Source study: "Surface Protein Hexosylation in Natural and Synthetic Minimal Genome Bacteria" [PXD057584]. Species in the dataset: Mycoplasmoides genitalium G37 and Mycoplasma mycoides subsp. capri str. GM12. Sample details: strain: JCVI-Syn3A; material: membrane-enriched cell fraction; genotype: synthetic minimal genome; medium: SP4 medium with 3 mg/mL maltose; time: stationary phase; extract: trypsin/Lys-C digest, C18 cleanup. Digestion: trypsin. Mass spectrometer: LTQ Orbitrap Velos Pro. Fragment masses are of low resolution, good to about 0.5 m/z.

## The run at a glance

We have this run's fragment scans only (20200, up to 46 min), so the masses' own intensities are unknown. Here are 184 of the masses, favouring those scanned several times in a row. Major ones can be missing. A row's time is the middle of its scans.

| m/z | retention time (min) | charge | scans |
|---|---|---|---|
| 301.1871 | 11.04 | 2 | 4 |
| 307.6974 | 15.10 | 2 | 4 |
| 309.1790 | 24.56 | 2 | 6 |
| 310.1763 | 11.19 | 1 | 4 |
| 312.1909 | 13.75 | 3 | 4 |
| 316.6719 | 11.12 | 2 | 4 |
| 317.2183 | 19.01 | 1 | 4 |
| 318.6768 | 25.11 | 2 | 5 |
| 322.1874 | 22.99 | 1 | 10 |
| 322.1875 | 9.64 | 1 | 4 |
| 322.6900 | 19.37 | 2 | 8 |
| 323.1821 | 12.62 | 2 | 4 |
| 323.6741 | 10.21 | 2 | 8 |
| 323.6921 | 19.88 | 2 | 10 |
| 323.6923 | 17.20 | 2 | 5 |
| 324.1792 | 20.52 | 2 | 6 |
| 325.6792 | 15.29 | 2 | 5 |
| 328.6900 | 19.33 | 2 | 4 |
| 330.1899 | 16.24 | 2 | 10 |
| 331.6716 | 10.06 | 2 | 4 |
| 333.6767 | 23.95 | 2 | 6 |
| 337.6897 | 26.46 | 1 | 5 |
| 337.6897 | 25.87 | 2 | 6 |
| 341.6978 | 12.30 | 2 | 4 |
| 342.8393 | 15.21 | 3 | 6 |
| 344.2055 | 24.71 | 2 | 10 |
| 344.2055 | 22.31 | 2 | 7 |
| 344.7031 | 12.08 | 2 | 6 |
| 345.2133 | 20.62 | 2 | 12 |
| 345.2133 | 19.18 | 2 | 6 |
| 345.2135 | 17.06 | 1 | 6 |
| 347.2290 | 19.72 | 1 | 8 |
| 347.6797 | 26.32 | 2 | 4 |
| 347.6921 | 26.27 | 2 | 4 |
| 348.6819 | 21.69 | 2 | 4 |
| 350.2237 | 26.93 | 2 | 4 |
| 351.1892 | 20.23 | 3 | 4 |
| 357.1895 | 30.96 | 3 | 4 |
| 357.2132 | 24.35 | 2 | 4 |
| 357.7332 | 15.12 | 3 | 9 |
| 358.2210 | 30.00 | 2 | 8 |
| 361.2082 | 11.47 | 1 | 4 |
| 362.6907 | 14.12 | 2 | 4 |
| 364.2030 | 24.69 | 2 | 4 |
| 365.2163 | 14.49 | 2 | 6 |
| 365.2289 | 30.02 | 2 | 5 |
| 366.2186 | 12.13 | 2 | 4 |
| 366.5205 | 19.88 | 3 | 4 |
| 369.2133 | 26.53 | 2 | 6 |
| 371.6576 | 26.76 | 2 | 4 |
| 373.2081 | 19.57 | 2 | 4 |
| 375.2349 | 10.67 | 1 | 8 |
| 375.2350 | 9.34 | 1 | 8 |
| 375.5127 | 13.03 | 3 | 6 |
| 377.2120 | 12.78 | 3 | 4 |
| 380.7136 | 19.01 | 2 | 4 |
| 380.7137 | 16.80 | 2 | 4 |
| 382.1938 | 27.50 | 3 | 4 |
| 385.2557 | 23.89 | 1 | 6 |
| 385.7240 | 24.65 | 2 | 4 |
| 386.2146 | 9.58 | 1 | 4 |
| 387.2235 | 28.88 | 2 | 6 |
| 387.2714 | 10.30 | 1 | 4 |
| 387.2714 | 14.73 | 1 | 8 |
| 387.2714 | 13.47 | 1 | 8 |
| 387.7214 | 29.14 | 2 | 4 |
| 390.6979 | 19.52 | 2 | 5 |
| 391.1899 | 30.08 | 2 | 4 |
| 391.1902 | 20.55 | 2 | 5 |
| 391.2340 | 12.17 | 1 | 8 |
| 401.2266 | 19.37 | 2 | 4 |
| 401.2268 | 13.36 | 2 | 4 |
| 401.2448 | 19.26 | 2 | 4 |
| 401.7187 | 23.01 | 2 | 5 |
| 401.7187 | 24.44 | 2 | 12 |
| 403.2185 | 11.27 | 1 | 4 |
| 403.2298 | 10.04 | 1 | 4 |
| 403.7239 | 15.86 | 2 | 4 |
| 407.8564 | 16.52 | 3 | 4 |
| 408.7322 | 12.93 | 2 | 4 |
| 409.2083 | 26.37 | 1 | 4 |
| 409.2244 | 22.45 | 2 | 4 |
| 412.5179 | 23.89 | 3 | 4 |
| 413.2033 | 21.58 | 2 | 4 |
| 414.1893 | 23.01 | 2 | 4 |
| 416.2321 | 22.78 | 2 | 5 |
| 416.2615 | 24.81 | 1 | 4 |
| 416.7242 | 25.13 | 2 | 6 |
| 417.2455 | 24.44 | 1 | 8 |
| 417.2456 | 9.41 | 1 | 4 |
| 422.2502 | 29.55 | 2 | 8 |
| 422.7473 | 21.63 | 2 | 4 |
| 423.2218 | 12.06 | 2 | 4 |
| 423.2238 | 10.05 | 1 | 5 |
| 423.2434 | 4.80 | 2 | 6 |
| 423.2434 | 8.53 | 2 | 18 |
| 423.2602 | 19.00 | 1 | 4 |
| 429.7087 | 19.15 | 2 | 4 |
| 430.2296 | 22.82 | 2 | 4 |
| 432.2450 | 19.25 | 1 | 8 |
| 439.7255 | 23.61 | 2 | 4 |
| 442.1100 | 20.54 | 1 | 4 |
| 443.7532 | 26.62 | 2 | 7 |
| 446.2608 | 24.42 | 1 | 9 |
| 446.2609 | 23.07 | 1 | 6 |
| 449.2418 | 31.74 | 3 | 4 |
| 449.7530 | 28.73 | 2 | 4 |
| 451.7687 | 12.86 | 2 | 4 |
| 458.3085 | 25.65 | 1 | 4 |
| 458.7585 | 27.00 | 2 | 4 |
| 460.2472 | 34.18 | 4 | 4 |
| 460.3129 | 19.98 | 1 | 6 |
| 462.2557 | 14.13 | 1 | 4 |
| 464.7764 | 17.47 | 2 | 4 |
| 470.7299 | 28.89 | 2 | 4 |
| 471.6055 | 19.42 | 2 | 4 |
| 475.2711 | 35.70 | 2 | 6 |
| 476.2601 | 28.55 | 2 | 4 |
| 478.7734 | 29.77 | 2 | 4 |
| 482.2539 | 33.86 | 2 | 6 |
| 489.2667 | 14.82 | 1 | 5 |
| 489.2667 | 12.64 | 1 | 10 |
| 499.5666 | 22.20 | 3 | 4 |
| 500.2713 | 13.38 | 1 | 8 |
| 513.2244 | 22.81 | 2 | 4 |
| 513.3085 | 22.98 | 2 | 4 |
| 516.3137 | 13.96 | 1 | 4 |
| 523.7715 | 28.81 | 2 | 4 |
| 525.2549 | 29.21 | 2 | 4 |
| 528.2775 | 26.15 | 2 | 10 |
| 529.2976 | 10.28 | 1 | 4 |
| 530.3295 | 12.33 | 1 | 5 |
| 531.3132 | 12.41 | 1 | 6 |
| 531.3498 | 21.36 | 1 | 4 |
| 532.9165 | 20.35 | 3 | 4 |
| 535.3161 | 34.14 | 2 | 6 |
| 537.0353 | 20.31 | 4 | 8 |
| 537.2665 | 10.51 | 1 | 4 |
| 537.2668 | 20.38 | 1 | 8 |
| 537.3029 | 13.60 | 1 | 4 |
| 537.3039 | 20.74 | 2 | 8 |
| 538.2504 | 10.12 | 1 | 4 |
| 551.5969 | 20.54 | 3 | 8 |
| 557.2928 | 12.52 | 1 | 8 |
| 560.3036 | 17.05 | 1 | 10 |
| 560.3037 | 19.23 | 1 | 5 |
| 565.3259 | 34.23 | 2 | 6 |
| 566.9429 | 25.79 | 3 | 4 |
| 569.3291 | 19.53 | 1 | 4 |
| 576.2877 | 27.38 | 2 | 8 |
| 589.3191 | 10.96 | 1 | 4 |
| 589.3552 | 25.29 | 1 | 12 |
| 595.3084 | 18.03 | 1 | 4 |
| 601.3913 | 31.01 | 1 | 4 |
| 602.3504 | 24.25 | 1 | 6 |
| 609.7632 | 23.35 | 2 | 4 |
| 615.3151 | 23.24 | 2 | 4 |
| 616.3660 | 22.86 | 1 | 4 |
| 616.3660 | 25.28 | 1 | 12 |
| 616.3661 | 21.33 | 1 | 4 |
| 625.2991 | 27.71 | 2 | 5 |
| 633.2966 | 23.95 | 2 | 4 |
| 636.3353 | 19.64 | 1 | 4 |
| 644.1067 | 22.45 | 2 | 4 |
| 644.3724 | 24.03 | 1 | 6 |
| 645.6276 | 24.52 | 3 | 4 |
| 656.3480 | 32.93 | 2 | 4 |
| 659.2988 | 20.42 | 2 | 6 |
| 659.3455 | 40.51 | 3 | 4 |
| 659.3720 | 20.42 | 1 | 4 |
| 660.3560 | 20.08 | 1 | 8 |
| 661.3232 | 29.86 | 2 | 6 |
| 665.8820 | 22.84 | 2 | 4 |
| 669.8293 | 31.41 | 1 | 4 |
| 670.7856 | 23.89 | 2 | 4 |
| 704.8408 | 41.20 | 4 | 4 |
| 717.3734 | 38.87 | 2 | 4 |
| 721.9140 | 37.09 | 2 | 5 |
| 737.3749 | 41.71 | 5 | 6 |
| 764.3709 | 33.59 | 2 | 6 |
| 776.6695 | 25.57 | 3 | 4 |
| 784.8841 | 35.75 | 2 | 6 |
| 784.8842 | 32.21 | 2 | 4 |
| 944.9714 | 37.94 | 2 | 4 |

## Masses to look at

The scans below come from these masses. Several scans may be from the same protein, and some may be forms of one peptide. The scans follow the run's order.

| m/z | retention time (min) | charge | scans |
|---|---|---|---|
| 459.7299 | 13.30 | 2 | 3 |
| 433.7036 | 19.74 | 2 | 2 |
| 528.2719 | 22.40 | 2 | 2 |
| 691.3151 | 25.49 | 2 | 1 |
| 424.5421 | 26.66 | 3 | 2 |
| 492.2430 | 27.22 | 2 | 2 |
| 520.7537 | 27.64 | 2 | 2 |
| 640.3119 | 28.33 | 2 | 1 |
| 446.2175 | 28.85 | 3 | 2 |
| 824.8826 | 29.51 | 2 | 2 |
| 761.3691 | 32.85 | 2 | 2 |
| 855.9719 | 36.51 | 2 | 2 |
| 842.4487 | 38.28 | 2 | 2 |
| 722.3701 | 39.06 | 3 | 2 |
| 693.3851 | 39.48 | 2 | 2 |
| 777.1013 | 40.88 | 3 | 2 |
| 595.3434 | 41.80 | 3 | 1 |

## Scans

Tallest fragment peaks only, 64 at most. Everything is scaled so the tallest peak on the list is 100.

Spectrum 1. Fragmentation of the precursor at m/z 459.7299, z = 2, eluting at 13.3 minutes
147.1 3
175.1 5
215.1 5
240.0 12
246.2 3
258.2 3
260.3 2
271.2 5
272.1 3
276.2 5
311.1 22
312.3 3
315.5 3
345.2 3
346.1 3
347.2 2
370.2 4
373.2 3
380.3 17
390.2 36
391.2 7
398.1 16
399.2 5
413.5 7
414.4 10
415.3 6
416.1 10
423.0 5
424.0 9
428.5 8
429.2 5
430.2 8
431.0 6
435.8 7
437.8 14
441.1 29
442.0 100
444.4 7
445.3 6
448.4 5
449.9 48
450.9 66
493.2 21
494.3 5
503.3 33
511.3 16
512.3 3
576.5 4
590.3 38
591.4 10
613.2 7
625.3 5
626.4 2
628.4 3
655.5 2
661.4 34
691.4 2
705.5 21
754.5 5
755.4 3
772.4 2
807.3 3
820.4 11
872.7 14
Possible sequences:
- EQASLNEK, probability 99%
Source protein: IstB-like ATP binding family protein (TS59_0675, A0AAE2JTN0, Mycoplasma mycoides)
Explained peaks:
147.1 3 y1
175.1 5 none
215.1 5 none
240.0 12 b2-H2O
246.2 3 none
258.2 3 none
260.3 2 none
271.2 5 none
272.1 3 none
276.2 5 y2
311.1 22 b3-H2O
312.3 3 none
315.5 3 none
345.2 3 none
346.1 3 none
347.2 2 none
370.2 4 none
373.2 3 y3-NH3
380.3 17 none
390.2 36 y3
391.2 7 y3 M+1
398.1 16 b4-H2O
399.2 5 none
413.5 7 none
414.4 10 none
415.3 6 none
416.1 10 b4
423.0 5 none
424.0 9 none
428.5 8 none
429.2 5 none
430.2 8 none
431.0 6 none
435.8 7 none
437.8 14 none
441.1 29 none
442.0 100 none
444.4 7 none
445.3 6 none
448.4 5 none
449.9 48 none
450.9 66 prec-H2O 2+
493.2 21 none
494.3 5 none
503.3 33 y4
511.3 16 b5-H2O
512.3 3 none
576.5 4 none
590.3 38 y5
591.4 10 y5 M+1
613.2 7 none
625.3 5 b6-H2O
626.4 2 none
628.4 3 none
655.5 2 none
661.4 34 y6
691.4 2 none
705.5 21 none
754.5 5 none
755.4 3 none
772.4 2 none
807.3 3 none
820.4 11 none
872.7 14 none

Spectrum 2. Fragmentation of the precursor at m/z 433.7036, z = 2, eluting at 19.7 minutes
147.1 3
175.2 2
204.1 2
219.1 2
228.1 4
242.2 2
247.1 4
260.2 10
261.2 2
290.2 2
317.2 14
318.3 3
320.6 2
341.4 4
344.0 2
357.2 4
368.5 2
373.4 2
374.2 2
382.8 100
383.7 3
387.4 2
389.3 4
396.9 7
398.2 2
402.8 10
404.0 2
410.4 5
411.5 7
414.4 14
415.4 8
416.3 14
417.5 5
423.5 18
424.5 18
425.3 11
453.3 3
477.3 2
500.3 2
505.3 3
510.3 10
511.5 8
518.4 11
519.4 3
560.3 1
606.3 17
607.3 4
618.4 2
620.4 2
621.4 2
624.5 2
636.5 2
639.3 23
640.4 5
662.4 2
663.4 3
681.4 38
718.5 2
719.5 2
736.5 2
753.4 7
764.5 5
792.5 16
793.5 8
Possible sequences:
- INEGYDR, probability 99%
Source protein: IstB-like ATP binding family protein (TS59_0675, A0AAE2JTN0, Mycoplasma mycoides)
Explained peaks:
147.1 3 none
175.2 2 none
204.1 2 none
219.1 2 none
228.1 4 b2
242.2 2 none
247.1 4 none
260.2 10 none
261.2 2 none
290.2 2 none
317.2 14 none
318.3 3 none
320.6 2 none
341.4 4 none
344.0 2 none
357.2 4 b3
368.5 2 none
373.4 2 none
374.2 2 none
382.8 100 none
383.7 3 none
387.4 2 none
389.3 4 none
396.9 7 none
398.2 2 none
402.8 10 none
404.0 2 none
410.4 5 none
411.5 7 none
414.4 14 b4
415.4 8 none
416.3 14 none
417.5 5 none
423.5 18 none
424.5 18 prec-H2O 2+
425.3 11 none
453.3 3 y3
477.3 2 none
500.3 2 none
505.3 3 none
510.3 10 y4
511.5 8 none
518.4 11 none
519.4 3 none
560.3 1 none
606.3 17 none
607.3 4 none
618.4 2 none
620.4 2 none
621.4 2 y5-H2O
624.5 2 none
636.5 2 none
639.3 23 y5
640.4 5 y5 M+1
662.4 2 none
663.4 3 none
681.4 38 none
718.5 2 none
719.5 2 none
736.5 2 none
753.4 7 y6
764.5 5 none
792.5 16 none
793.5 8 none

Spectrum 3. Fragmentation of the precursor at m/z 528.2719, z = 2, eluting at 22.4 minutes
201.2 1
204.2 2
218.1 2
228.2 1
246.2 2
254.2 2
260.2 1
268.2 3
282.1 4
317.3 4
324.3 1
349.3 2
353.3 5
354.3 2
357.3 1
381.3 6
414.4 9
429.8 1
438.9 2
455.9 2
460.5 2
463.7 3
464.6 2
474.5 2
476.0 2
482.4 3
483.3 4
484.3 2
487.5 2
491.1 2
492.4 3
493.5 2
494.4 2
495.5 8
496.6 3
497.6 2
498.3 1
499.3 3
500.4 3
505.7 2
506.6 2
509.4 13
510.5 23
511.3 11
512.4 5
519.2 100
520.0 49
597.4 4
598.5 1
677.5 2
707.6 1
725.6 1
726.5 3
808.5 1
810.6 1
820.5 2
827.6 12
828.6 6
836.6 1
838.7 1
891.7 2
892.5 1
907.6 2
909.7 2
Possible sequences:
- EVTEHEIAK, probability 99%
Source protein: IstB-like ATP binding family protein (TS59_0675, A0AAE2JTN0, Mycoplasma mycoides)
Explained peaks:
201.2 1 none
204.2 2 none
218.1 2 none
228.2 1 none
246.2 2 none
254.2 2 none
260.2 1 none
268.2 3 none
282.1 4 none
317.3 4 none
324.3 1 none
349.3 2 none
353.3 5 none
354.3 2 none
357.3 1 none
381.3 6 none
414.4 9 y7 2+
429.8 1 none
438.9 2 none
455.9 2 none
460.5 2 y4
463.7 3 none
464.6 2 none
474.5 2 none
476.0 2 none
482.4 3 none
483.3 4 none
484.3 2 none
487.5 2 none
491.1 2 none
492.4 3 none
493.5 2 none
494.4 2 none
495.5 8 none
496.6 3 none
497.6 2 none
498.3 1 none
499.3 3 none
500.4 3 none
505.7 2 none
506.6 2 none
509.4 13 none
510.5 23 none
511.3 11 none
512.4 5 none
519.2 100 prec-H2O 2+
520.0 49 none
597.4 4 y5
598.5 1 y5 M+1
677.5 2 none
707.6 1 none
725.6 1 none
726.5 3 y6
808.5 1 none
810.6 1 none
820.5 2 none
827.6 12 y7
828.6 6 y7 M+1
836.6 1 none
838.7 1 none
891.7 2 b8-H2O
892.5 1 b8-H2O M+1
907.6 2 none
909.7 2 none

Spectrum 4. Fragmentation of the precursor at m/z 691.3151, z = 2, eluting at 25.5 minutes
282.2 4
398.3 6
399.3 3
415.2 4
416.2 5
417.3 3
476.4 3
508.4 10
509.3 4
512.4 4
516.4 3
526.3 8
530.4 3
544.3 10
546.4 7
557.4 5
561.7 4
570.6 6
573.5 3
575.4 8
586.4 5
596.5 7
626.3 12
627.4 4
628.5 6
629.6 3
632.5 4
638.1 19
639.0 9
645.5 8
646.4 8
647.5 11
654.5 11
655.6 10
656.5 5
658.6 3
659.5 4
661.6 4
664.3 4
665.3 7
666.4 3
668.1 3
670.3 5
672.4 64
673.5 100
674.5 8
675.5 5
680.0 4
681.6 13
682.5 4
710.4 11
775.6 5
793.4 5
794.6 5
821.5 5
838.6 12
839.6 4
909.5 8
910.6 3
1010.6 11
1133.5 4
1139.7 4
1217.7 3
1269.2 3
Possible sequences:
- ELETAQNDGNYK, probability 99%
Source protein: IstB-like ATP binding family protein (TS59_0675, A0AAE2JTN0, Mycoplasma mycoides)
Explained peaks:
282.2 4 none
398.3 6 none
399.3 3 none
415.2 4 none
416.2 5 none
417.3 3 none
476.4 3 none
508.4 10 none
509.3 4 none
512.4 4 none
516.4 3 a5
526.3 8 b5-H2O
530.4 3 none
544.3 10 b5
546.4 7 none
557.4 5 none
561.7 4 none
570.6 6 none
573.5 3 none
575.4 8 none
586.4 5 none
596.5 7 y5
626.3 12 none
627.4 4 none
628.5 6 none
629.6 3 none
632.5 4 none
638.1 19 none
639.0 9 none
645.5 8 none
646.4 8 none
647.5 11 none
654.5 11 b6-H2O
655.6 10 none
656.5 5 none
658.6 3 none
659.5 4 none
661.6 4 none
664.3 4 none
665.3 7 none
666.4 3 none
668.1 3 none
670.3 5 none
672.4 64 b6
673.5 100 none
674.5 8 none
675.5 5 none
680.0 4 none
681.6 13 none
682.5 4 none
710.4 11 y6
775.6 5 none
793.4 5 none
794.6 5 none
821.5 5 y7-NH3
838.6 12 y7
839.6 4 y7 M+1
909.5 8 y8
910.6 3 y8 M+1
1010.6 11 y9
1133.5 4 none
1139.7 4 y10
1217.7 3 none
1269.2 3 none

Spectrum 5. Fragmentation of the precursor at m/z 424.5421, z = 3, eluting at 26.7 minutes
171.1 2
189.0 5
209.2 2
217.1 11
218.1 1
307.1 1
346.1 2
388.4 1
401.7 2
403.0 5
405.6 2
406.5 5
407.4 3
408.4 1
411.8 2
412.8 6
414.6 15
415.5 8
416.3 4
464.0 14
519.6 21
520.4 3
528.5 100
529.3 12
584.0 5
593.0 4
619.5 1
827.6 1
Possible sequences:
- SEEVTEHEIAK, probability 99%
Source protein: IstB-like ATP binding family protein (TS59_0675, A0AAE2JTN0, Mycoplasma mycoides)
Explained peaks:
171.1 2 none
189.0 5 a2
209.2 2 none
217.1 11 b2
218.1 1 none
307.1 1 none
346.1 2 b3
388.4 1 none
401.7 2 none
403.0 5 none
405.6 2 none
406.5 5 none
407.4 3 none
408.4 1 none
411.8 2 none
412.8 6 none
414.6 15 y7 2+
415.5 8 none
416.3 4 none
464.0 14 y8 2+
519.6 21 none
520.4 3 none
528.5 100 y9 2+
529.3 12 none
584.0 5 y10-H2O 2+
593.0 4 y10 2+
619.5 1 none
827.6 1 none

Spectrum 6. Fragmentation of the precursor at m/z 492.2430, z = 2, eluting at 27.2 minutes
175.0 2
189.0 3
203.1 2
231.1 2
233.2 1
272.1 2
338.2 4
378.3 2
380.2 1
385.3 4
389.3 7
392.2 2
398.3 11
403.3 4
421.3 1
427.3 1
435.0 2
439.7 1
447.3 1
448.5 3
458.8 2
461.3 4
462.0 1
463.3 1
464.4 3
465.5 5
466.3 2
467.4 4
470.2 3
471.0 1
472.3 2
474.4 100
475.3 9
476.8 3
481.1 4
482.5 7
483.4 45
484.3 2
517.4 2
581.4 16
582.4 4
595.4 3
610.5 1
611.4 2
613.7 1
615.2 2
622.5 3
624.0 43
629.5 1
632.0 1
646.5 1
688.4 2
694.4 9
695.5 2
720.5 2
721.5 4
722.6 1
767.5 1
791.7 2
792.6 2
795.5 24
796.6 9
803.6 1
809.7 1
Possible sequences:
- STTLNEYR, probability 99%
Source protein: IstB-like ATP binding family protein (TS59_0675, A0AAE2JTN0, Mycoplasma mycoides)
Explained peaks:
175.0 2 none
189.0 3 b2
203.1 2 none
231.1 2 none
233.2 1 none
272.1 2 b3-H2O
338.2 4 y2
378.3 2 none
380.2 1 none
385.3 4 b4-H2O
389.3 7 none
392.2 2 none
398.3 11 y6 2+
403.3 4 b4
421.3 1 none
427.3 1 none
435.0 2 none
439.7 1 none
447.3 1 none
448.5 3 none
458.8 2 none
461.3 4 none
462.0 1 none
463.3 1 none
464.4 3 none
465.5 5 none
466.3 2 none
467.4 4 y3
470.2 3 none
471.0 1 none
472.3 2 none
474.4 100 none
475.3 9 none
476.8 3 none
481.1 4 none
482.5 7 none
483.4 45 prec-H2O 2+
484.3 2 none
517.4 2 none
581.4 16 y4
582.4 4 y4 M+1
595.4 3 none
610.5 1 none
611.4 2 none
613.7 1 none
615.2 2 none
622.5 3 none
624.0 43 none
629.5 1 none
632.0 1 none
646.5 1 none
688.4 2 none
694.4 9 y5
695.5 2 y5 M+1
720.5 2 none
721.5 4 none
722.6 1 none
767.5 1 none
791.7 2 none
792.6 2 none
795.5 24 y6
796.6 9 y6 M+1
803.6 1 none
809.7 1 none

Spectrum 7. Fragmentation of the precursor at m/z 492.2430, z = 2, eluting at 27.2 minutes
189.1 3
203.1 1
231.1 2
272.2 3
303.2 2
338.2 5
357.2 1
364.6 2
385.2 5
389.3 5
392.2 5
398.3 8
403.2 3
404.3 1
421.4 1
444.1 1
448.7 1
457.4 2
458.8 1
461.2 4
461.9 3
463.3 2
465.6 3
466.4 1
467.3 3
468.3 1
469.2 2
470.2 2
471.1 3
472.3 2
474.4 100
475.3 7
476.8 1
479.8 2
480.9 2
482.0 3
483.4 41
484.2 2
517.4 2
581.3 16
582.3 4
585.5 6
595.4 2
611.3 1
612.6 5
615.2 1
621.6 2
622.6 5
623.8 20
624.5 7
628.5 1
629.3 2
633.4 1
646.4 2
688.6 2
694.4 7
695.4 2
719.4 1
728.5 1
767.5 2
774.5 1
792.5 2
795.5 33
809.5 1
The same precursor as scan 6 and at about the same time. Shared peaks include that scan's b2, b4, y2, y3, y4, y5, y6 and y6 2+.
Possible sequences:
- STTLNEYR, probability 99%
Source protein: IstB-like ATP binding family protein (TS59_0675, A0AAE2JTN0, Mycoplasma mycoides)
Explained peaks:
189.1 3 b2
203.1 1 none
231.1 2 none
272.2 3 b3-H2O
303.2 2 none
338.2 5 y2
357.2 1 none
364.6 2 none
385.2 5 b4-H2O
389.3 5 none
392.2 5 none
398.3 8 y6 2+
403.2 3 b4
404.3 1 none
421.4 1 none
444.1 1 none
448.7 1 none
457.4 2 none
458.8 1 none
461.2 4 none
461.9 3 none
463.3 2 none
465.6 3 none
466.4 1 none
467.3 3 y3
468.3 1 none
469.2 2 none
470.2 2 none
471.1 3 none
472.3 2 none
474.4 100 none
475.3 7 none
476.8 1 none
479.8 2 none
480.9 2 none
482.0 3 none
483.4 41 prec-H2O 2+
484.2 2 none
517.4 2 none
581.3 16 y4
582.3 4 y4 M+1
585.5 6 none
595.4 2 none
611.3 1 none
612.6 5 none
615.2 1 none
621.6 2 none
622.6 5 none
623.8 20 none
624.5 7 none
628.5 1 none
629.3 2 b6-NH3
633.4 1 none
646.4 2 none
688.6 2 none
694.4 7 y5
695.4 2 y5 M+1
719.4 1 none
728.5 1 none
767.5 2 none
774.5 1 none
792.5 2 none
795.5 33 y6
809.5 1 none

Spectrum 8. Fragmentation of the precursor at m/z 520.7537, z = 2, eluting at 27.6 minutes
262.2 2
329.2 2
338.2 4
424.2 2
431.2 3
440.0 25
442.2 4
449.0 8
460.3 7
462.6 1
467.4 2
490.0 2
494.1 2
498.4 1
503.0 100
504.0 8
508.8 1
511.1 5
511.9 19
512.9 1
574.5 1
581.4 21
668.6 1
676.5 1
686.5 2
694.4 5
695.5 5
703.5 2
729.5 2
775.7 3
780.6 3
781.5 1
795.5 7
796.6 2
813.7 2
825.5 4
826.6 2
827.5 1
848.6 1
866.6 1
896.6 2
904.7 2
Against scan 6, the neutral mass is about 57.02 Da heavier. Recurring here: scan 6's y2, y3, y4, y5 and y6. Moved by the same mass: that scan's b4 to 460.3 (b5 here).
Possible sequences:
- GSTTLNEYR, probability 99%
Source protein: IstB-like ATP binding family protein (TS59_0675, A0AAE2JTN0, Mycoplasma mycoides)
Explained peaks:
262.2 2 none
329.2 2 b4-H2O
338.2 4 y2
424.2 2 none
431.2 3 none
440.0 25 y7-H2O 2+
442.2 4 b5-H2O
449.0 8 y7 2+
460.3 7 b5
462.6 1 none
467.4 2 y3
490.0 2 none
494.1 2 none
498.4 1 none
503.0 100 none
504.0 8 none
508.8 1 none
511.1 5 none
511.9 19 prec-H2O 2+
512.9 1 none
574.5 1 none
581.4 21 y4
668.6 1 none
676.5 1 none
686.5 2 none
694.4 5 y5
695.5 5 none
703.5 2 none
729.5 2 none
775.7 3 none
780.6 3 none
781.5 1 none
795.5 7 y6
796.6 2 y6 M+1
813.7 2 none
825.5 4 none
826.6 2 none
827.5 1 none
848.6 1 none
866.6 1 none
896.6 2 none
904.7 2 none

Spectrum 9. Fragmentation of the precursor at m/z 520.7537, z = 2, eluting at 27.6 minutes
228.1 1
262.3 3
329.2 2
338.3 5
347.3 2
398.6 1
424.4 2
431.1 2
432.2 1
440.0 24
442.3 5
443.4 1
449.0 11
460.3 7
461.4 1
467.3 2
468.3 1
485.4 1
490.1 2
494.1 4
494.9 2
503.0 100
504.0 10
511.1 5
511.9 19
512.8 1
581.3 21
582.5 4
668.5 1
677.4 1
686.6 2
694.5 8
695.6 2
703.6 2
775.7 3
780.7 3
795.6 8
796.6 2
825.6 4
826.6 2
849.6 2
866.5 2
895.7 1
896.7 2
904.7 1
Same precursor as scan 8 and at about the same time. The peaks in common include that scan's b5, y2, y4, y5, y6 and y7 2+.
Possible sequences:
- GSTTLNEYR, probability 99%
Source protein: IstB-like ATP binding family protein (TS59_0675, A0AAE2JTN0, Mycoplasma mycoides)
Explained peaks:
228.1 1 none
262.3 3 none
329.2 2 b4-H2O
338.3 5 y2
347.3 2 none
398.6 1 none
424.4 2 none
431.1 2 none
432.2 1 none
440.0 24 y7-H2O 2+
442.3 5 b5-H2O
443.4 1 b5-H2O M+1
449.0 11 y7 2+
460.3 7 b5
461.4 1 b5 M+1
467.3 2 none
468.3 1 none
485.4 1 none
490.1 2 none
494.1 4 none
494.9 2 none
503.0 100 none
504.0 10 none
511.1 5 none
511.9 19 prec-H2O 2+
512.8 1 none
581.3 21 y4
582.5 4 y4 M+1
668.5 1 none
677.4 1 none
686.6 2 none
694.5 8 y5
695.6 2 y5 M+1
703.6 2 none
775.7 3 none
780.7 3 none
795.6 8 y6
796.6 2 y6 M+1
825.6 4 none
826.6 2 none
849.6 2 b8-NH3
866.5 2 none
895.7 1 none
896.7 2 y7
904.7 1 none

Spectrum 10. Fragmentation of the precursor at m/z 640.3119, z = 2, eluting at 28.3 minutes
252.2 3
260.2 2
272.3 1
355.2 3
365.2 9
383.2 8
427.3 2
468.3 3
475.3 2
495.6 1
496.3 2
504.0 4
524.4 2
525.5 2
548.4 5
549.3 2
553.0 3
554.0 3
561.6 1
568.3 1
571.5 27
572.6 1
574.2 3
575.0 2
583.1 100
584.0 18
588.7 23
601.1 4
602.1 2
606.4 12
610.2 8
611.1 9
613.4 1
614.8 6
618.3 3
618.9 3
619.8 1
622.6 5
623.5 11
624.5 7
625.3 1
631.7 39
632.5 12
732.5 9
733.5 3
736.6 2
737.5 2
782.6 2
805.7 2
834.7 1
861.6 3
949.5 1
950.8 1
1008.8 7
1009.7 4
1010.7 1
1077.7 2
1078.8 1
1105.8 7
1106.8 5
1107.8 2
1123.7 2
Possible sequences:
- DRFETYHGVR, probability 95%
Source protein: IstB-like ATP binding family protein (TS59_0675, A0AAE2JTN0, Mycoplasma mycoides)
Explained peaks:
252.2 3 none
260.2 2 none
272.3 1 none
355.2 3 none
365.2 9 none
383.2 8 none
427.3 2 none
468.3 3 y4
475.3 2 none
495.6 1 none
496.3 2 none
504.0 4 none
524.4 2 none
525.5 2 none
548.4 5 b4
549.3 2 b4 M+1
553.0 3 none
554.0 3 none
561.6 1 none
568.3 1 none
571.5 27 none
572.6 1 none
574.2 3 none
575.0 2 none
583.1 100 y9 2+
584.0 18 none
588.7 23 none
601.1 4 none
602.1 2 none
606.4 12 none
610.2 8 none
611.1 9 none
613.4 1 none
614.8 6 none
618.3 3 none
618.9 3 none
619.8 1 none
622.6 5 none
623.5 11 none
624.5 7 none
625.3 1 none
631.7 39 none
632.5 12 none
732.5 9 y6
733.5 3 y6 M+1
736.6 2 none
737.5 2 none
782.6 2 none
805.7 2 none
834.7 1 none
861.6 3 y7
949.5 1 none
950.8 1 none
1008.8 7 y8
1009.7 4 y8 M+1
1010.7 1 none
1077.7 2 none
1078.8 1 none
1105.8 7 b9
1106.8 5 b9 M+1
1107.8 2 none
1123.7 2 none

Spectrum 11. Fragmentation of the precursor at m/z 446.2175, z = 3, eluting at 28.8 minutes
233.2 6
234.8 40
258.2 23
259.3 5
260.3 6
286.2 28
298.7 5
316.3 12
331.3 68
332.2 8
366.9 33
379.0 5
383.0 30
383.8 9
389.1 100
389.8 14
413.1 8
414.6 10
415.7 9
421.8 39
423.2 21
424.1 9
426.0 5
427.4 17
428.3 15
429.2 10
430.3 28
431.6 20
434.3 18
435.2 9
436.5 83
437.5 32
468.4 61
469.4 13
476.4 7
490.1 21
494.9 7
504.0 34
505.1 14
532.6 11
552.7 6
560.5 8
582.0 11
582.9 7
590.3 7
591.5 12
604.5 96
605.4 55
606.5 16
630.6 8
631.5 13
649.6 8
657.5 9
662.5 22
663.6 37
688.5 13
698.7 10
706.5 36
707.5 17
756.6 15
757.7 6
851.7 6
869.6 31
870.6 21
Possible sequences:
- [Carbamidomethyl]-DRFETYHGVR, probability 45%
- D[Carbamidomethyl]RFETYHGVR, probability 40%
The peaks do not settle the modification site.
Source protein: IstB-like ATP binding family protein (TS59_0675, A0AAE2JTN0, Mycoplasma mycoides), if the peptide is right
Explained peaks (top candidate):
233.2 6 none
234.8 40 y4 2+
258.2 23 none
259.3 5 none
260.3 6 none
286.2 28 none
298.7 5 none
316.3 12 y5 2+
331.3 68 y3
332.2 8 none
366.9 33 y6 2+
379.0 5 none
383.0 30 none
383.8 9 none
389.1 100 y9 3+
389.8 14 none
413.1 8 none
414.6 10 none
415.7 9 none
421.8 39 none
423.2 21 none
424.1 9 none
426.0 5 none
427.4 17 none
428.3 15 none
429.2 10 none
430.3 28 none
431.6 20 y7 2+
434.3 18 none
435.2 9 none
436.5 83 none
437.5 32 none
468.4 61 y4
469.4 13 y4 M+1
476.4 7 b3
490.1 21 none
494.9 7 b7-H2O 2+
504.0 34 b7 2+
505.1 14 none
532.6 11 b8 2+
552.7 6 none
560.5 8 none
582.0 11 b9 2+
582.9 7 none
590.3 7 none
591.5 12 none
604.5 96 none
605.4 55 none
606.5 16 none
630.6 8 none
631.5 13 y5
649.6 8 none
657.5 9 none
662.5 22 none
663.6 37 none
688.5 13 none
698.7 10 none
706.5 36 b5
707.5 17 b5 M+1
756.6 15 none
757.7 6 none
851.7 6 none
869.6 31 b6
870.6 21 b6 M+1

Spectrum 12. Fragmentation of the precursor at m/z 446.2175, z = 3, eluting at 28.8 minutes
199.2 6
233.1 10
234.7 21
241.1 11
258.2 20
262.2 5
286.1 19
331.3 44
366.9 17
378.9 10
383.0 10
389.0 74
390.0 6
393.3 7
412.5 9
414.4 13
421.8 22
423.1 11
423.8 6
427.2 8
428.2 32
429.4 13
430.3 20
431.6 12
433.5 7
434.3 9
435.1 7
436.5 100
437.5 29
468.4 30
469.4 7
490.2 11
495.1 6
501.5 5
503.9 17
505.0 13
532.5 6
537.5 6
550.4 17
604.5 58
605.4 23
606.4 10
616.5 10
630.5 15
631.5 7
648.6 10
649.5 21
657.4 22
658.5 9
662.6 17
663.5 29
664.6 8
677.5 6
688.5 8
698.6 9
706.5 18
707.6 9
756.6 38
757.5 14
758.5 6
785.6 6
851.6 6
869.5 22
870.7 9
Possible sequences:
- D[Carbamidomethyl]RFETYHGVR, probability 25%
- [Carbamidomethyl]-DRFETYHGVR, probability 25%
- DRFE[Carbamidomethyl]TYHGVR, probability 10%
The peaks do not settle the modification site.
Source protein: IstB-like ATP binding family protein (TS59_0675, A0AAE2JTN0, Mycoplasma mycoides), if the peptide is right
Explained peaks (top candidate):
199.2 6 none
233.1 10 none
234.7 21 none
241.1 11 none
258.2 20 none
262.2 5 none
286.1 19 none
331.3 44 y3
366.9 17 y6 2+
378.9 10 none
383.0 10 none
389.0 74 y9 3+
390.0 6 none
393.3 7 none
412.5 9 none
414.4 13 none
421.8 22 none
423.1 11 none
423.8 6 none
427.2 8 none
428.2 32 none
429.4 13 none
430.3 20 none
431.6 12 y7 2+
433.5 7 none
434.3 9 none
435.1 7 none
436.5 100 none
437.5 29 none
468.4 30 y4
469.4 7 y4 M+1
490.2 11 none
495.1 6 none
501.5 5 none
503.9 17 b7 2+
505.0 13 none
532.5 6 b8 2+
537.5 6 none
550.4 17 none
604.5 58 none
605.4 23 none
606.4 10 none
616.5 10 none
630.5 15 none
631.5 7 none
648.6 10 none
649.5 21 none
657.4 22 none
658.5 9 none
662.6 17 none
663.5 29 none
664.6 8 none
677.5 6 none
688.5 8 none
698.6 9 none
706.5 18 b5
707.6 9 b5 M+1
756.6 38 none
757.5 14 none
758.5 6 none
785.6 6 none
851.6 6 none
869.5 22 b6
870.7 9 b6 M+1

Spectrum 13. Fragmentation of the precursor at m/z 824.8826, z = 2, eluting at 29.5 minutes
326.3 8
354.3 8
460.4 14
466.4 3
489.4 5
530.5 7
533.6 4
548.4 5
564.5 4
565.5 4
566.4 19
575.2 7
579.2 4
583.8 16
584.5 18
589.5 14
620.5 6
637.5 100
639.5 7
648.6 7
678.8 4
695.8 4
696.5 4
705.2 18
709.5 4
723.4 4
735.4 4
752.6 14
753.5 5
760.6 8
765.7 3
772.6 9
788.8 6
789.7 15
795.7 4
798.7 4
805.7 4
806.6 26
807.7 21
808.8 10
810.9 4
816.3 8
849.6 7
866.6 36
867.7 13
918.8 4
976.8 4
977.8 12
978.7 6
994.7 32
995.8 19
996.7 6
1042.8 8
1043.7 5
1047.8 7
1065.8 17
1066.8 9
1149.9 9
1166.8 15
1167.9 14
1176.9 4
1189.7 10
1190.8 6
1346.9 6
Possible sequences:
- [Gln->pyro-Glu]-QELETAQNDGNYKR, probability 99%
Source protein: IstB-like ATP binding family protein (TS59_0675, A0AAE2JTN0, Mycoplasma mycoides)
Explained peaks:
326.3 8 a3
354.3 8 b3
460.4 14 none
466.4 3 none
489.4 5 none
530.5 7 none
533.6 4 y9 2+
548.4 5 none
564.5 4 none
565.5 4 none
566.4 19 b5-H2O
575.2 7 none
579.2 4 none
583.8 16 y10 2+
584.5 18 b5
589.5 14 none
620.5 6 y5-NH3
637.5 100 y5
639.5 7 none
648.6 7 y11 2+
678.8 4 none
695.8 4 none
696.5 4 none
705.2 18 y12 2+
709.5 4 none
723.4 4 none
735.4 4 none
752.6 14 y6
753.5 5 y6 M+1
760.6 8 none
765.7 3 none
772.6 9 none
788.8 6 none
789.7 15 none
795.7 4 none
798.7 4 none
805.7 4 none
806.6 26 none
807.7 21 none
808.8 10 none
810.9 4 none
816.3 8 none
849.6 7 y7-NH3
866.6 36 y7
867.7 13 y7 M+1
918.8 4 none
976.8 4 y8-H2O
977.8 12 y8-NH3
978.7 6 y8-NH3 M+1
994.7 32 y8
995.8 19 y8 M+1
996.7 6 none
1042.8 8 none
1043.7 5 none
1047.8 7 y9-H2O
1065.8 17 y9
1066.8 9 y9 M+1
1149.9 9 none
1166.8 15 y10
1167.9 14 y10 M+1
1176.9 4 none
1189.7 10 none
1190.8 6 none
1346.9 6 b12

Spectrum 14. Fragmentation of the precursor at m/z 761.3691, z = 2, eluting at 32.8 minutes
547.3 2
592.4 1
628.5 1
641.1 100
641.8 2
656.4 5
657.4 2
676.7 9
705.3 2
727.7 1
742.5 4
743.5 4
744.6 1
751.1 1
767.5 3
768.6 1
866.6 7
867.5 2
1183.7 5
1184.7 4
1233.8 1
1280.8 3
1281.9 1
Possible sequences:
- IGAPPGYVGYEEGGR, probability 99%
Source protein: IstB-like ATP binding family protein (TS59_0675, A0AAE2JTN0, Mycoplasma mycoides)
Explained peaks:
547.3 2 none
592.4 1 none
628.5 1 none
641.1 100 y12 2+
641.8 2 none
656.4 5 b7
657.4 2 b7 M+1
676.7 9 y13 2+
705.3 2 none
727.7 1 none
742.5 4 none
743.5 4 none
744.6 1 none
751.1 1 none
767.5 3 y7
768.6 1 y7 M+1
866.6 7 y8
867.5 2 y8 M+1
1183.7 5 y11
1184.7 4 y11 M+1
1233.8 1 b12
1280.8 3 y12
1281.9 1 y12 M+1

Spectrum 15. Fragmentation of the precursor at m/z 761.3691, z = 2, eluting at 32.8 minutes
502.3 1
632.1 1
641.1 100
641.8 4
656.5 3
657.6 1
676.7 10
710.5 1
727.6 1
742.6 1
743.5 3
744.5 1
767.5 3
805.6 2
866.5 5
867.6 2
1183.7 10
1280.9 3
Same precursor as scan 14 and at about the same time. Recurring here: scan 14's b7, y7, y8, y11, y12, y12 2+ and y13 2+.
Possible sequences:
- IGAPPGYVGYEEGGR, probability 90%
Source protein: IstB-like ATP binding family protein (TS59_0675, A0AAE2JTN0, Mycoplasma mycoides)
Explained peaks:
502.3 1 none
632.1 1 none
641.1 100 y12 2+
641.8 4 none
656.5 3 b7
657.6 1 b7 M+1
676.7 10 y13 2+
710.5 1 y6
727.6 1 none
742.6 1 none
743.5 3 none
744.5 1 none
767.5 3 y7
805.6 2 none
866.5 5 y8
867.6 2 y8 M+1
1183.7 10 y11
1280.9 3 y12

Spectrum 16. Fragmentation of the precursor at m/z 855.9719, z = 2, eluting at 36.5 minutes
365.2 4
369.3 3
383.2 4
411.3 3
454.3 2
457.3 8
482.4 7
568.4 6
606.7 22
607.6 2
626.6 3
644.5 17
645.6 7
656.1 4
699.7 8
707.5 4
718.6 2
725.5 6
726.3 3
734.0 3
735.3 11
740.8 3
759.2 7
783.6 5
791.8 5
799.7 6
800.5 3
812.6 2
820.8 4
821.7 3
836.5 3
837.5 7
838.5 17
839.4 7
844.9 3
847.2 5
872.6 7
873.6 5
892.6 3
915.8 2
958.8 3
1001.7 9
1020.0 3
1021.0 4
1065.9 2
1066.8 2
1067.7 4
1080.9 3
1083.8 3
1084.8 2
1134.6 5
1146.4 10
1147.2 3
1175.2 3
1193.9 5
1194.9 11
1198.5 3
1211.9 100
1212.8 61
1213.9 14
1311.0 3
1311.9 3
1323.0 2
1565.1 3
Possible sequences:
- ELASVPIELDQVNRK, probability 99%
Source protein: IstB-like ATP binding family protein (TS59_0675, A0AAE2JTN0, Mycoplasma mycoides)
Explained peaks:
365.2 4 none
369.3 3 none
383.2 4 b4-H2O
411.3 3 none
454.3 2 none
457.3 8 none
482.4 7 b5-H2O
568.4 6 none
606.7 22 y10 2+
607.6 2 none
626.6 3 y5-H2O
644.5 17 y5
645.6 7 y5 M+1
656.1 4 y11 2+
699.7 8 y12 2+
707.5 4 none
718.6 2 none
725.5 6 none
726.3 3 none
734.0 3 none
735.3 11 y13 2+
740.8 3 none
759.2 7 none
783.6 5 none
791.8 5 none
799.7 6 none
800.5 3 none
812.6 2 none
820.8 4 none
821.7 3 none
836.5 3 none
837.5 7 none
838.5 17 none
839.4 7 none
844.9 3 none
847.2 5 prec-H2O 2+
872.6 7 y7
873.6 5 y7 M+1
892.6 3 none
915.8 2 none
958.8 3 none
1001.7 9 y8
1020.0 3 none
1021.0 4 none
1065.9 2 none
1066.8 2 none
1067.7 4 b10
1080.9 3 none
1083.8 3 none
1084.8 2 none
1134.6 5 none
1146.4 10 none
1147.2 3 none
1175.2 3 none
1193.9 5 y10-H2O
1194.9 11 y10-NH3
1198.5 3 none
1211.9 100 y10
1212.8 61 y10 M+1
1213.9 14 none
1311.0 3 y11
1311.9 3 none
1323.0 2 none
1565.1 3 none

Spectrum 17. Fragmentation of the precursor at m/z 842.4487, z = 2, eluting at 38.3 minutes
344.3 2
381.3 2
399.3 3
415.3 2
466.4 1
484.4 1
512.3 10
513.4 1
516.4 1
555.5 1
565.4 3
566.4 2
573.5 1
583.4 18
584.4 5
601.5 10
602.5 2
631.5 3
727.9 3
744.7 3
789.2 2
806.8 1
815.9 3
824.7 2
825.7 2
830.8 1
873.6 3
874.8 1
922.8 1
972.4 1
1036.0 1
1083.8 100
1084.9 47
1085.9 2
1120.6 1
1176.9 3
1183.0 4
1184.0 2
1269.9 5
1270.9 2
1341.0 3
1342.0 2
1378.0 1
Possible sequences:
- TELASVPIELDQVNR, probability 99%
Source protein: IstB-like ATP binding family protein (TS59_0675, A0AAE2JTN0, Mycoplasma mycoides)
Explained peaks:
344.3 2 none
381.3 2 none
399.3 3 none
415.3 2 b4
466.4 1 none
484.4 1 none
512.3 10 none
513.4 1 none
516.4 1 none
555.5 1 none
565.4 3 none
566.4 2 none
573.5 1 none
583.4 18 b6-H2O
584.4 5 b6-H2O M+1
601.5 10 b6
602.5 2 b6 M+1
631.5 3 y5
727.9 3 none
744.7 3 y6
789.2 2 none
806.8 1 none
815.9 3 none
824.7 2 none
825.7 2 none
830.8 1 none
873.6 3 y7
874.8 1 y7 M+1
922.8 1 none
972.4 1 none
1036.0 1 none
1083.8 100 y9
1084.9 47 y9 M+1
1085.9 2 none
1120.6 1 none
1176.9 3 none
1183.0 4 y10
1184.0 2 y10 M+1
1269.9 5 y11
1270.9 2 y11 M+1
1341.0 3 y12
1342.0 2 y12 M+1
1378.0 1 none

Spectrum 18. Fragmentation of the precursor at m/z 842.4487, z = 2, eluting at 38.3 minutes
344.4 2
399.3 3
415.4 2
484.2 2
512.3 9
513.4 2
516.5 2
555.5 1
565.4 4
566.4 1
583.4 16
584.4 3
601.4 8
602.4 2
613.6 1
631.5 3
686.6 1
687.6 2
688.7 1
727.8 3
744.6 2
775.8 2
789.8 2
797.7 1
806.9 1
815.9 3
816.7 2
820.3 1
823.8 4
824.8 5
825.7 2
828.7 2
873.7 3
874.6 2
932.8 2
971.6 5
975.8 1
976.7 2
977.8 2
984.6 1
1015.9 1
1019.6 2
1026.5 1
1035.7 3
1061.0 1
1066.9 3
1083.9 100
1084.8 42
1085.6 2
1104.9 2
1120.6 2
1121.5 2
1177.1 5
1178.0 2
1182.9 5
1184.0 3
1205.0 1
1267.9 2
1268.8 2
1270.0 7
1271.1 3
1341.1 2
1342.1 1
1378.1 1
Same precursor as scan 17 and at about the same time. Recurring here: scan 17's b6, y5, y6, y7, y9, y10, y11 and y12.
Possible sequences:
- TELASVPIELDQVNR, probability 99%
Source protein: IstB-like ATP binding family protein (TS59_0675, A0AAE2JTN0, Mycoplasma mycoides)
Explained peaks:
344.4 2 none
399.3 3 none
415.4 2 none
484.2 2 none
512.3 9 none
513.4 2 none
516.5 2 none
555.5 1 none
565.4 4 none
566.4 1 none
583.4 16 b6-H2O
584.4 3 b6-H2O M+1
601.4 8 b6
602.4 2 b6 M+1
613.6 1 none
631.5 3 y5
686.6 1 none
687.6 2 none
688.7 1 none
727.8 3 none
744.6 2 y6
775.8 2 none
789.8 2 none
797.7 1 none
806.9 1 none
815.9 3 none
816.7 2 none
820.3 1 none
823.8 4 none
824.8 5 none
825.7 2 none
828.7 2 none
873.7 3 y7
874.6 2 y7 M+1
932.8 2 none
971.6 5 none
975.8 1 none
976.7 2 none
977.8 2 none
984.6 1 none
1015.9 1 none
1019.6 2 none
1026.5 1 none
1035.7 3 b10-H2O
1061.0 1 none
1066.9 3 y9-NH3
1083.9 100 y9
1084.8 42 y9 M+1
1085.6 2 none
1104.9 2 none
1120.6 2 none
1121.5 2 none
1177.1 5 none
1178.0 2 none
1182.9 5 y10
1184.0 3 y10 M+1
1205.0 1 none
1267.9 2 none
1268.8 2 none
1270.0 7 y11
1271.1 3 y11 M+1
1341.1 2 y12
1342.1 1 y12 M+1
1378.1 1 none

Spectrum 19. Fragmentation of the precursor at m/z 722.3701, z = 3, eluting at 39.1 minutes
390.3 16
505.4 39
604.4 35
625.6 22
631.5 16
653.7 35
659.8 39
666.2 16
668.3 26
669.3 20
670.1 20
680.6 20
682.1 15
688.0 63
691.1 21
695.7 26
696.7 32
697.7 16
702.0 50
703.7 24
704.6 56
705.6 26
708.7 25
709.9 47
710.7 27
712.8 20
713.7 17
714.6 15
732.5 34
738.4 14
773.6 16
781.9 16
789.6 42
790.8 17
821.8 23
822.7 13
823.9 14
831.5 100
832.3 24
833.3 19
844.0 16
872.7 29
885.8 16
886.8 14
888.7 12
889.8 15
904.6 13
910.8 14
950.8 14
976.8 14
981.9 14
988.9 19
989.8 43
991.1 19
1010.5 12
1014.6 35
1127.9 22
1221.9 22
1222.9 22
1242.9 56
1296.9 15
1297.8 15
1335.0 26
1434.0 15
Possible sequences:
- IASQYLLTSDELVQVDDQK, probability 90%
Source protein: IstB-like ATP binding family protein (TS59_0675, A0AAE2JTN0, Mycoplasma mycoides)
Explained peaks:
390.3 16 y3
505.4 39 y4
604.4 35 y5
625.6 22 none
631.5 16 none
653.7 35 none
659.8 39 none
666.2 16 none
668.3 26 b12 2+
669.3 20 none
670.1 20 none
680.6 20 none
682.1 15 none
688.0 63 none
691.1 21 none
695.7 26 none
696.7 32 none
697.7 16 none
702.0 50 none
703.7 24 none
704.6 56 none
705.6 26 none
708.7 25 b13-H2O 2+
709.9 47 none
710.7 27 none
712.8 20 none
713.7 17 none
714.6 15 none
732.5 34 y6
738.4 14 none
773.6 16 none
781.9 16 b14 2+
789.6 42 b7
790.8 17 none
821.8 23 none
822.7 13 none
823.9 14 none
831.5 100 y7
832.3 24 y7 M+1
833.3 19 none
844.0 16 none
872.7 29 b8-H2O
885.8 16 none
886.8 14 none
888.7 12 b16 2+
889.8 15 none
904.6 13 none
910.8 14 none
950.8 14 none
976.8 14 none
981.9 14 none
988.9 19 none
989.8 43 none
991.1 19 y17 2+
1010.5 12 b18 2+
1014.6 35 none
1127.9 22 none
1221.9 22 none
1222.9 22 none
1242.9 56 none
1296.9 15 none
1297.8 15 none
1335.0 26 b12
1434.0 15 b13

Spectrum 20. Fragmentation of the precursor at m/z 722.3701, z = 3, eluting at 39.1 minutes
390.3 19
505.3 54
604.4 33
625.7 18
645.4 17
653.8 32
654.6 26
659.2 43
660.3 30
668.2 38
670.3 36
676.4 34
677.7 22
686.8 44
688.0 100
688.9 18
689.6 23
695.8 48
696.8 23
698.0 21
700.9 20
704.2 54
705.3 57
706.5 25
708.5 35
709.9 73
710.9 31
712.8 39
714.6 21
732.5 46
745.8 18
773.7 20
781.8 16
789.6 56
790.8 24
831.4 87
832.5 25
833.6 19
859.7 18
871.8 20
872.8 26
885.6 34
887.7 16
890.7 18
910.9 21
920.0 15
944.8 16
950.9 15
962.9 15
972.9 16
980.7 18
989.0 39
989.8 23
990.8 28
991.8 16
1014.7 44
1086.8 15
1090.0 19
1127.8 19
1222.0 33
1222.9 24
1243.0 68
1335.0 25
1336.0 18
The same precursor as scan 19 and at about the same time. Recurring here: scan 19's b7, b12 2+, b14 2+, y3, y4, y5 and y6.
Possible sequences:
- IASQYLLTSDELVQVDDQK, probability 99%
Source protein: IstB-like ATP binding family protein (TS59_0675, A0AAE2JTN0, Mycoplasma mycoides)
Explained peaks:
390.3 19 y3
505.3 54 y4
604.4 33 y5
625.7 18 none
645.4 17 none
653.8 32 none
654.6 26 none
659.2 43 none
660.3 30 none
668.2 38 b12 2+
670.3 36 none
676.4 34 b6
677.7 22 none
686.8 44 none
688.0 100 none
688.9 18 none
689.6 23 none
695.8 48 none
696.8 23 none
698.0 21 none
700.9 20 none
704.2 54 none
705.3 57 none
706.5 25 none
708.5 35 b13-H2O 2+
709.9 73 none
710.9 31 none
712.8 39 none
714.6 21 none
732.5 46 y6
745.8 18 y13 2+
773.7 20 none
781.8 16 b14 2+
789.6 56 b7
790.8 24 b7 M+1
831.4 87 y7 or b15 2+
832.5 25 none
833.6 19 none
859.7 18 none
871.8 20 none
872.8 26 none
885.6 34 none
887.7 16 none
890.7 18 b8
910.9 21 none
920.0 15 none
944.8 16 y8
950.9 15 none
962.9 15 none
972.9 16 none
980.7 18 none
989.0 39 none
989.8 23 none
990.8 28 none
991.8 16 none
1014.7 44 none
1086.8 15 none
1090.0 19 none
1127.8 19 none
1222.0 33 none
1222.9 24 none
1243.0 68 none
1335.0 25 none
1336.0 18 none

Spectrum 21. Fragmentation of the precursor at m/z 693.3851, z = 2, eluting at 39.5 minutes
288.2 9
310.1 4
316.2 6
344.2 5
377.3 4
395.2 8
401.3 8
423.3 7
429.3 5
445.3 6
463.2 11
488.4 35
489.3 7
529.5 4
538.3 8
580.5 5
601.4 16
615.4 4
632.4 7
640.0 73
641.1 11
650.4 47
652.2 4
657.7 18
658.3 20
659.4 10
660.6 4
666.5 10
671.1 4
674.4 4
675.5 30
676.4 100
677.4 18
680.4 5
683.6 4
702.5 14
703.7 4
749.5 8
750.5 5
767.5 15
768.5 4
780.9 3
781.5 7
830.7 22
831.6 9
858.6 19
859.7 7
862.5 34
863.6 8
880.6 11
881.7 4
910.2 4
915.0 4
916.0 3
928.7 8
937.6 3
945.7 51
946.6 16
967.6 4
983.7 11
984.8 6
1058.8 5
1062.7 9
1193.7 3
Possible sequences:
- EPTIDQTISILR, probability 99%
Source protein: IstB-like ATP binding family protein (TS59_0675, A0AAE2JTN0, Mycoplasma mycoides)
Explained peaks:
288.2 9 y2
310.1 4 b3-H2O
316.2 6 none
344.2 5 none
377.3 4 none
395.2 8 none
401.3 8 y3
423.3 7 b4-H2O
429.3 5 none
445.3 6 none
463.2 11 none
488.4 35 y4
489.3 7 y4 M+1
529.5 4 none
538.3 8 b5-H2O
580.5 5 y10 2+
601.4 16 y5
615.4 4 none
632.4 7 none
640.0 73 none
641.1 11 none
650.4 47 none
652.2 4 none
657.7 18 none
658.3 20 none
659.4 10 none
660.6 4 none
666.5 10 b6-H2O
671.1 4 none
674.4 4 none
675.5 30 none
676.4 100 none
677.4 18 none
680.4 5 none
683.6 4 none
702.5 14 y6
703.7 4 y6 M+1
749.5 8 none
750.5 5 none
767.5 15 b7-H2O
768.5 4 none
780.9 3 none
781.5 7 none
830.7 22 y7
831.6 9 y7 M+1
858.6 19 none
859.7 7 none
862.5 34 none
863.6 8 none
880.6 11 b8-H2O
881.7 4 b8-H2O M+1
910.2 4 none
915.0 4 none
916.0 3 none
928.7 8 y8-NH3
937.6 3 none
945.7 51 y8
946.6 16 y8 M+1
967.6 4 b9-H2O
983.7 11 none
984.8 6 none
1058.8 5 y9
1062.7 9 none
1193.7 3 b11-H2O

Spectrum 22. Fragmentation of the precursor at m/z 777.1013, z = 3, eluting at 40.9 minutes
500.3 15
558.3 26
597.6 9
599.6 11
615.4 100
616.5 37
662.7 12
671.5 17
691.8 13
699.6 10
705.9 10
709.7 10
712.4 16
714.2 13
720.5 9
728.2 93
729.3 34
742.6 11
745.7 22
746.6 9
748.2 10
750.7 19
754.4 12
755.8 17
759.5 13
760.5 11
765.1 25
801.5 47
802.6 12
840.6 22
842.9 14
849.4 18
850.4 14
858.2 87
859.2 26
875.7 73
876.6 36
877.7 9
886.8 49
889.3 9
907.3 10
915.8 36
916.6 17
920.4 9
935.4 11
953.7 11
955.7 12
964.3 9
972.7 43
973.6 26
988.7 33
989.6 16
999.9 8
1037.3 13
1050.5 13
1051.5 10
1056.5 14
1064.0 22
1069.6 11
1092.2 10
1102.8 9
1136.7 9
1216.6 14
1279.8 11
Possible sequences:
- SGIKNPDKPIGSFLFLGPTGVGK, probability 99%
Source protein: IstB-like ATP binding family protein (TS59_0675, A0AAE2JTN0, Mycoplasma mycoides)
Explained peaks:
500.3 15 b5
558.3 26 y6
597.6 9 none
599.6 11 none
615.4 100 y7
616.5 37 y7 M+1
662.7 12 none
671.5 17 b13 2+
691.8 13 none
699.6 10 none
705.9 10 none
709.7 10 none
712.4 16 b7
714.2 13 none
720.5 9 none
728.2 93 b14 2+ or y8
729.3 34 none
742.6 11 none
745.7 22 y15 2+
746.6 9 none
748.2 10 none
750.7 19 none
754.4 12 none
755.8 17 none
759.5 13 none
760.5 11 none
765.1 25 none
801.5 47 b15 2+
802.6 12 none
840.6 22 b8
842.9 14 none
849.4 18 none
850.4 14 none
858.2 87 b16 2+
859.2 26 none
875.7 73 y9
876.6 36 y9 M+1
877.7 9 none
886.8 49 b17 2+
889.3 9 none
907.3 10 none
915.8 36 y18 2+
916.6 17 none
920.4 9 none
935.4 11 b18 2+
953.7 11 none
955.7 12 none
964.3 9 none
972.7 43 y19 2+
973.6 26 none
988.7 33 y10
989.6 16 y10 M+1
999.9 8 none
1037.3 13 none
1050.5 13 b10
1051.5 10 b10 M+1
1056.5 14 none
1064.0 22 b21 2+
1069.6 11 none
1092.2 10 b22 2+
1102.8 9 none
1136.7 9 none
1216.6 14 none
1279.8 11 y13

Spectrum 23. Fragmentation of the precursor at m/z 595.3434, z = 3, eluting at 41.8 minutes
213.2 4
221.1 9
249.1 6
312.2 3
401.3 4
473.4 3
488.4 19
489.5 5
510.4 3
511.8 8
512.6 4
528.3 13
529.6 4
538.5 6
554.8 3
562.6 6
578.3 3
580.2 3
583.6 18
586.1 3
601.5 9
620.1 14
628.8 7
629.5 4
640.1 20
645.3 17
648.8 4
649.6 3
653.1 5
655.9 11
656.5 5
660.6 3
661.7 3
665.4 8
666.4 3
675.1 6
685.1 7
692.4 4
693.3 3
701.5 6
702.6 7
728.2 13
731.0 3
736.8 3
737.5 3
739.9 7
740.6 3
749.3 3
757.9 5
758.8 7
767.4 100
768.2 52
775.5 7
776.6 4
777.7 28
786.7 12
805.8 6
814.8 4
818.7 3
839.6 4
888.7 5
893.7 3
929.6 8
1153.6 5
Against scan 21, the neutral mass is about 398.25 Da heavier. Shared peaks include that scan's y3, y4, y5 and y6.
Possible sequences:
- VLVSEPTIDQTISILR, probability 99%
Source protein: IstB-like ATP binding family protein (TS59_0675, A0AAE2JTN0, Mycoplasma mycoides)
Explained peaks:
213.2 4 b2
221.1 9 none
249.1 6 none
312.2 3 b3
401.3 4 y3
473.4 3 y8 2+
488.4 19 y4
489.5 5 y4 M+1
510.4 3 b5-H2O
511.8 8 none
512.6 4 none
528.3 13 b5
529.6 4 none
538.5 6 none
554.8 3 none
562.6 6 none
578.3 3 none
580.2 3 none
583.6 18 none
586.1 3 none
601.5 9 y5
620.1 14 y11-H2O 2+
628.8 7 none
629.5 4 none
640.1 20 b12-H2O 2+
645.3 17 none
648.8 4 none
649.6 3 none
653.1 5 none
655.9 11 none
656.5 5 none
660.6 3 none
661.7 3 none
665.4 8 none
666.4 3 none
675.1 6 none
685.1 7 none
692.4 4 b13 2+
693.3 3 none
701.5 6 none
702.6 7 y6
728.2 13 y13-H2O 2+
731.0 3 none
736.8 3 none
737.5 3 none
739.9 7 none
740.6 3 none
749.3 3 none
757.9 5 none
758.8 7 none
767.4 100 none
768.2 52 none
775.5 7 none
776.6 4 none
777.7 28 y14-H2O 2+
786.7 12 y14 2+
805.8 6 none
814.8 4 none
818.7 3 none
839.6 4 b8
888.7 5 none
893.7 3 none
929.6 8 none
1153.6 5 none

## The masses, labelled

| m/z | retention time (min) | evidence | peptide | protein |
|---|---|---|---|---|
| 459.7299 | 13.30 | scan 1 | EQASLNEK | IstB-like ATP binding family protein (A0AAE2JTN0) |
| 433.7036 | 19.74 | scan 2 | INEGYDR | IstB-like ATP binding family protein (A0AAE2JTN0) |
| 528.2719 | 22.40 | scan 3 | EVTEHEIAK | IstB-like ATP binding family protein (A0AAE2JTN0) |
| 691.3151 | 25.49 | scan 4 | ELETAQNDGNYK | IstB-like ATP binding family protein (A0AAE2JTN0) |
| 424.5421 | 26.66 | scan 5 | SEEVTEHEIAK | IstB-like ATP binding family protein (A0AAE2JTN0) |
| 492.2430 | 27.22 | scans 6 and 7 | STTLNEYR | IstB-like ATP binding family protein (A0AAE2JTN0) |
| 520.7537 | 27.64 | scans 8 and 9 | GSTTLNEYR | IstB-like ATP binding family protein (A0AAE2JTN0) |
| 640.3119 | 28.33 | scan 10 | DRFETYHGVR | IstB-like ATP binding family protein (A0AAE2JTN0) |
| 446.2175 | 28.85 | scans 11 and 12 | [Carbamidomethyl]-DRFETYHGVR (only a guess) | IstB-like ATP binding family protein (A0AAE2JTN0), if the peptide is right |
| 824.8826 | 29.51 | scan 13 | [Gln->pyro-Glu]-QELETAQNDGNYKR | IstB-like ATP binding family protein (A0AAE2JTN0) |
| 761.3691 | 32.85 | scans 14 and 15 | IGAPPGYVGYEEGGR | IstB-like ATP binding family protein (A0AAE2JTN0) |
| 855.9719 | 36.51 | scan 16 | ELASVPIELDQVNRK | IstB-like ATP binding family protein (A0AAE2JTN0) |
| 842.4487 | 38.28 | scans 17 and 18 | TELASVPIELDQVNR | IstB-like ATP binding family protein (A0AAE2JTN0) |
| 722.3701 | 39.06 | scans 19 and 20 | IASQYLLTSDELVQVDDQK | IstB-like ATP binding family protein (A0AAE2JTN0) |
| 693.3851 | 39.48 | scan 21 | EPTIDQTISILR | IstB-like ATP binding family protein (A0AAE2JTN0) |
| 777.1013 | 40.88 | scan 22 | SGIKNPDKPIGSFLFLGPTGVGK | IstB-like ATP binding family protein (A0AAE2JTN0) |
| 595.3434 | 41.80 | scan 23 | VLVSEPTIDQTISILR | IstB-like ATP binding family protein (A0AAE2JTN0) |

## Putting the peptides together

- Scans 1, 2, 3, 4, 5, 6, 7, 8, 9, 10, 13, 14, 15, 16, 17, 18, 19, 20, 21, 22 and 23: 16 peptides of IstB-like ATP binding family protein (TS59_0675, A0AAE2JTN0, Mycoplasma mycoides). These scans cover residues 166-174, 190-205, 209-218, 257-272, 308-315, 338-351, 380-390, 441-463, 499-513, 572-590 and 655-661 of its 713 residues. Scans 11 and 12 may belong here too.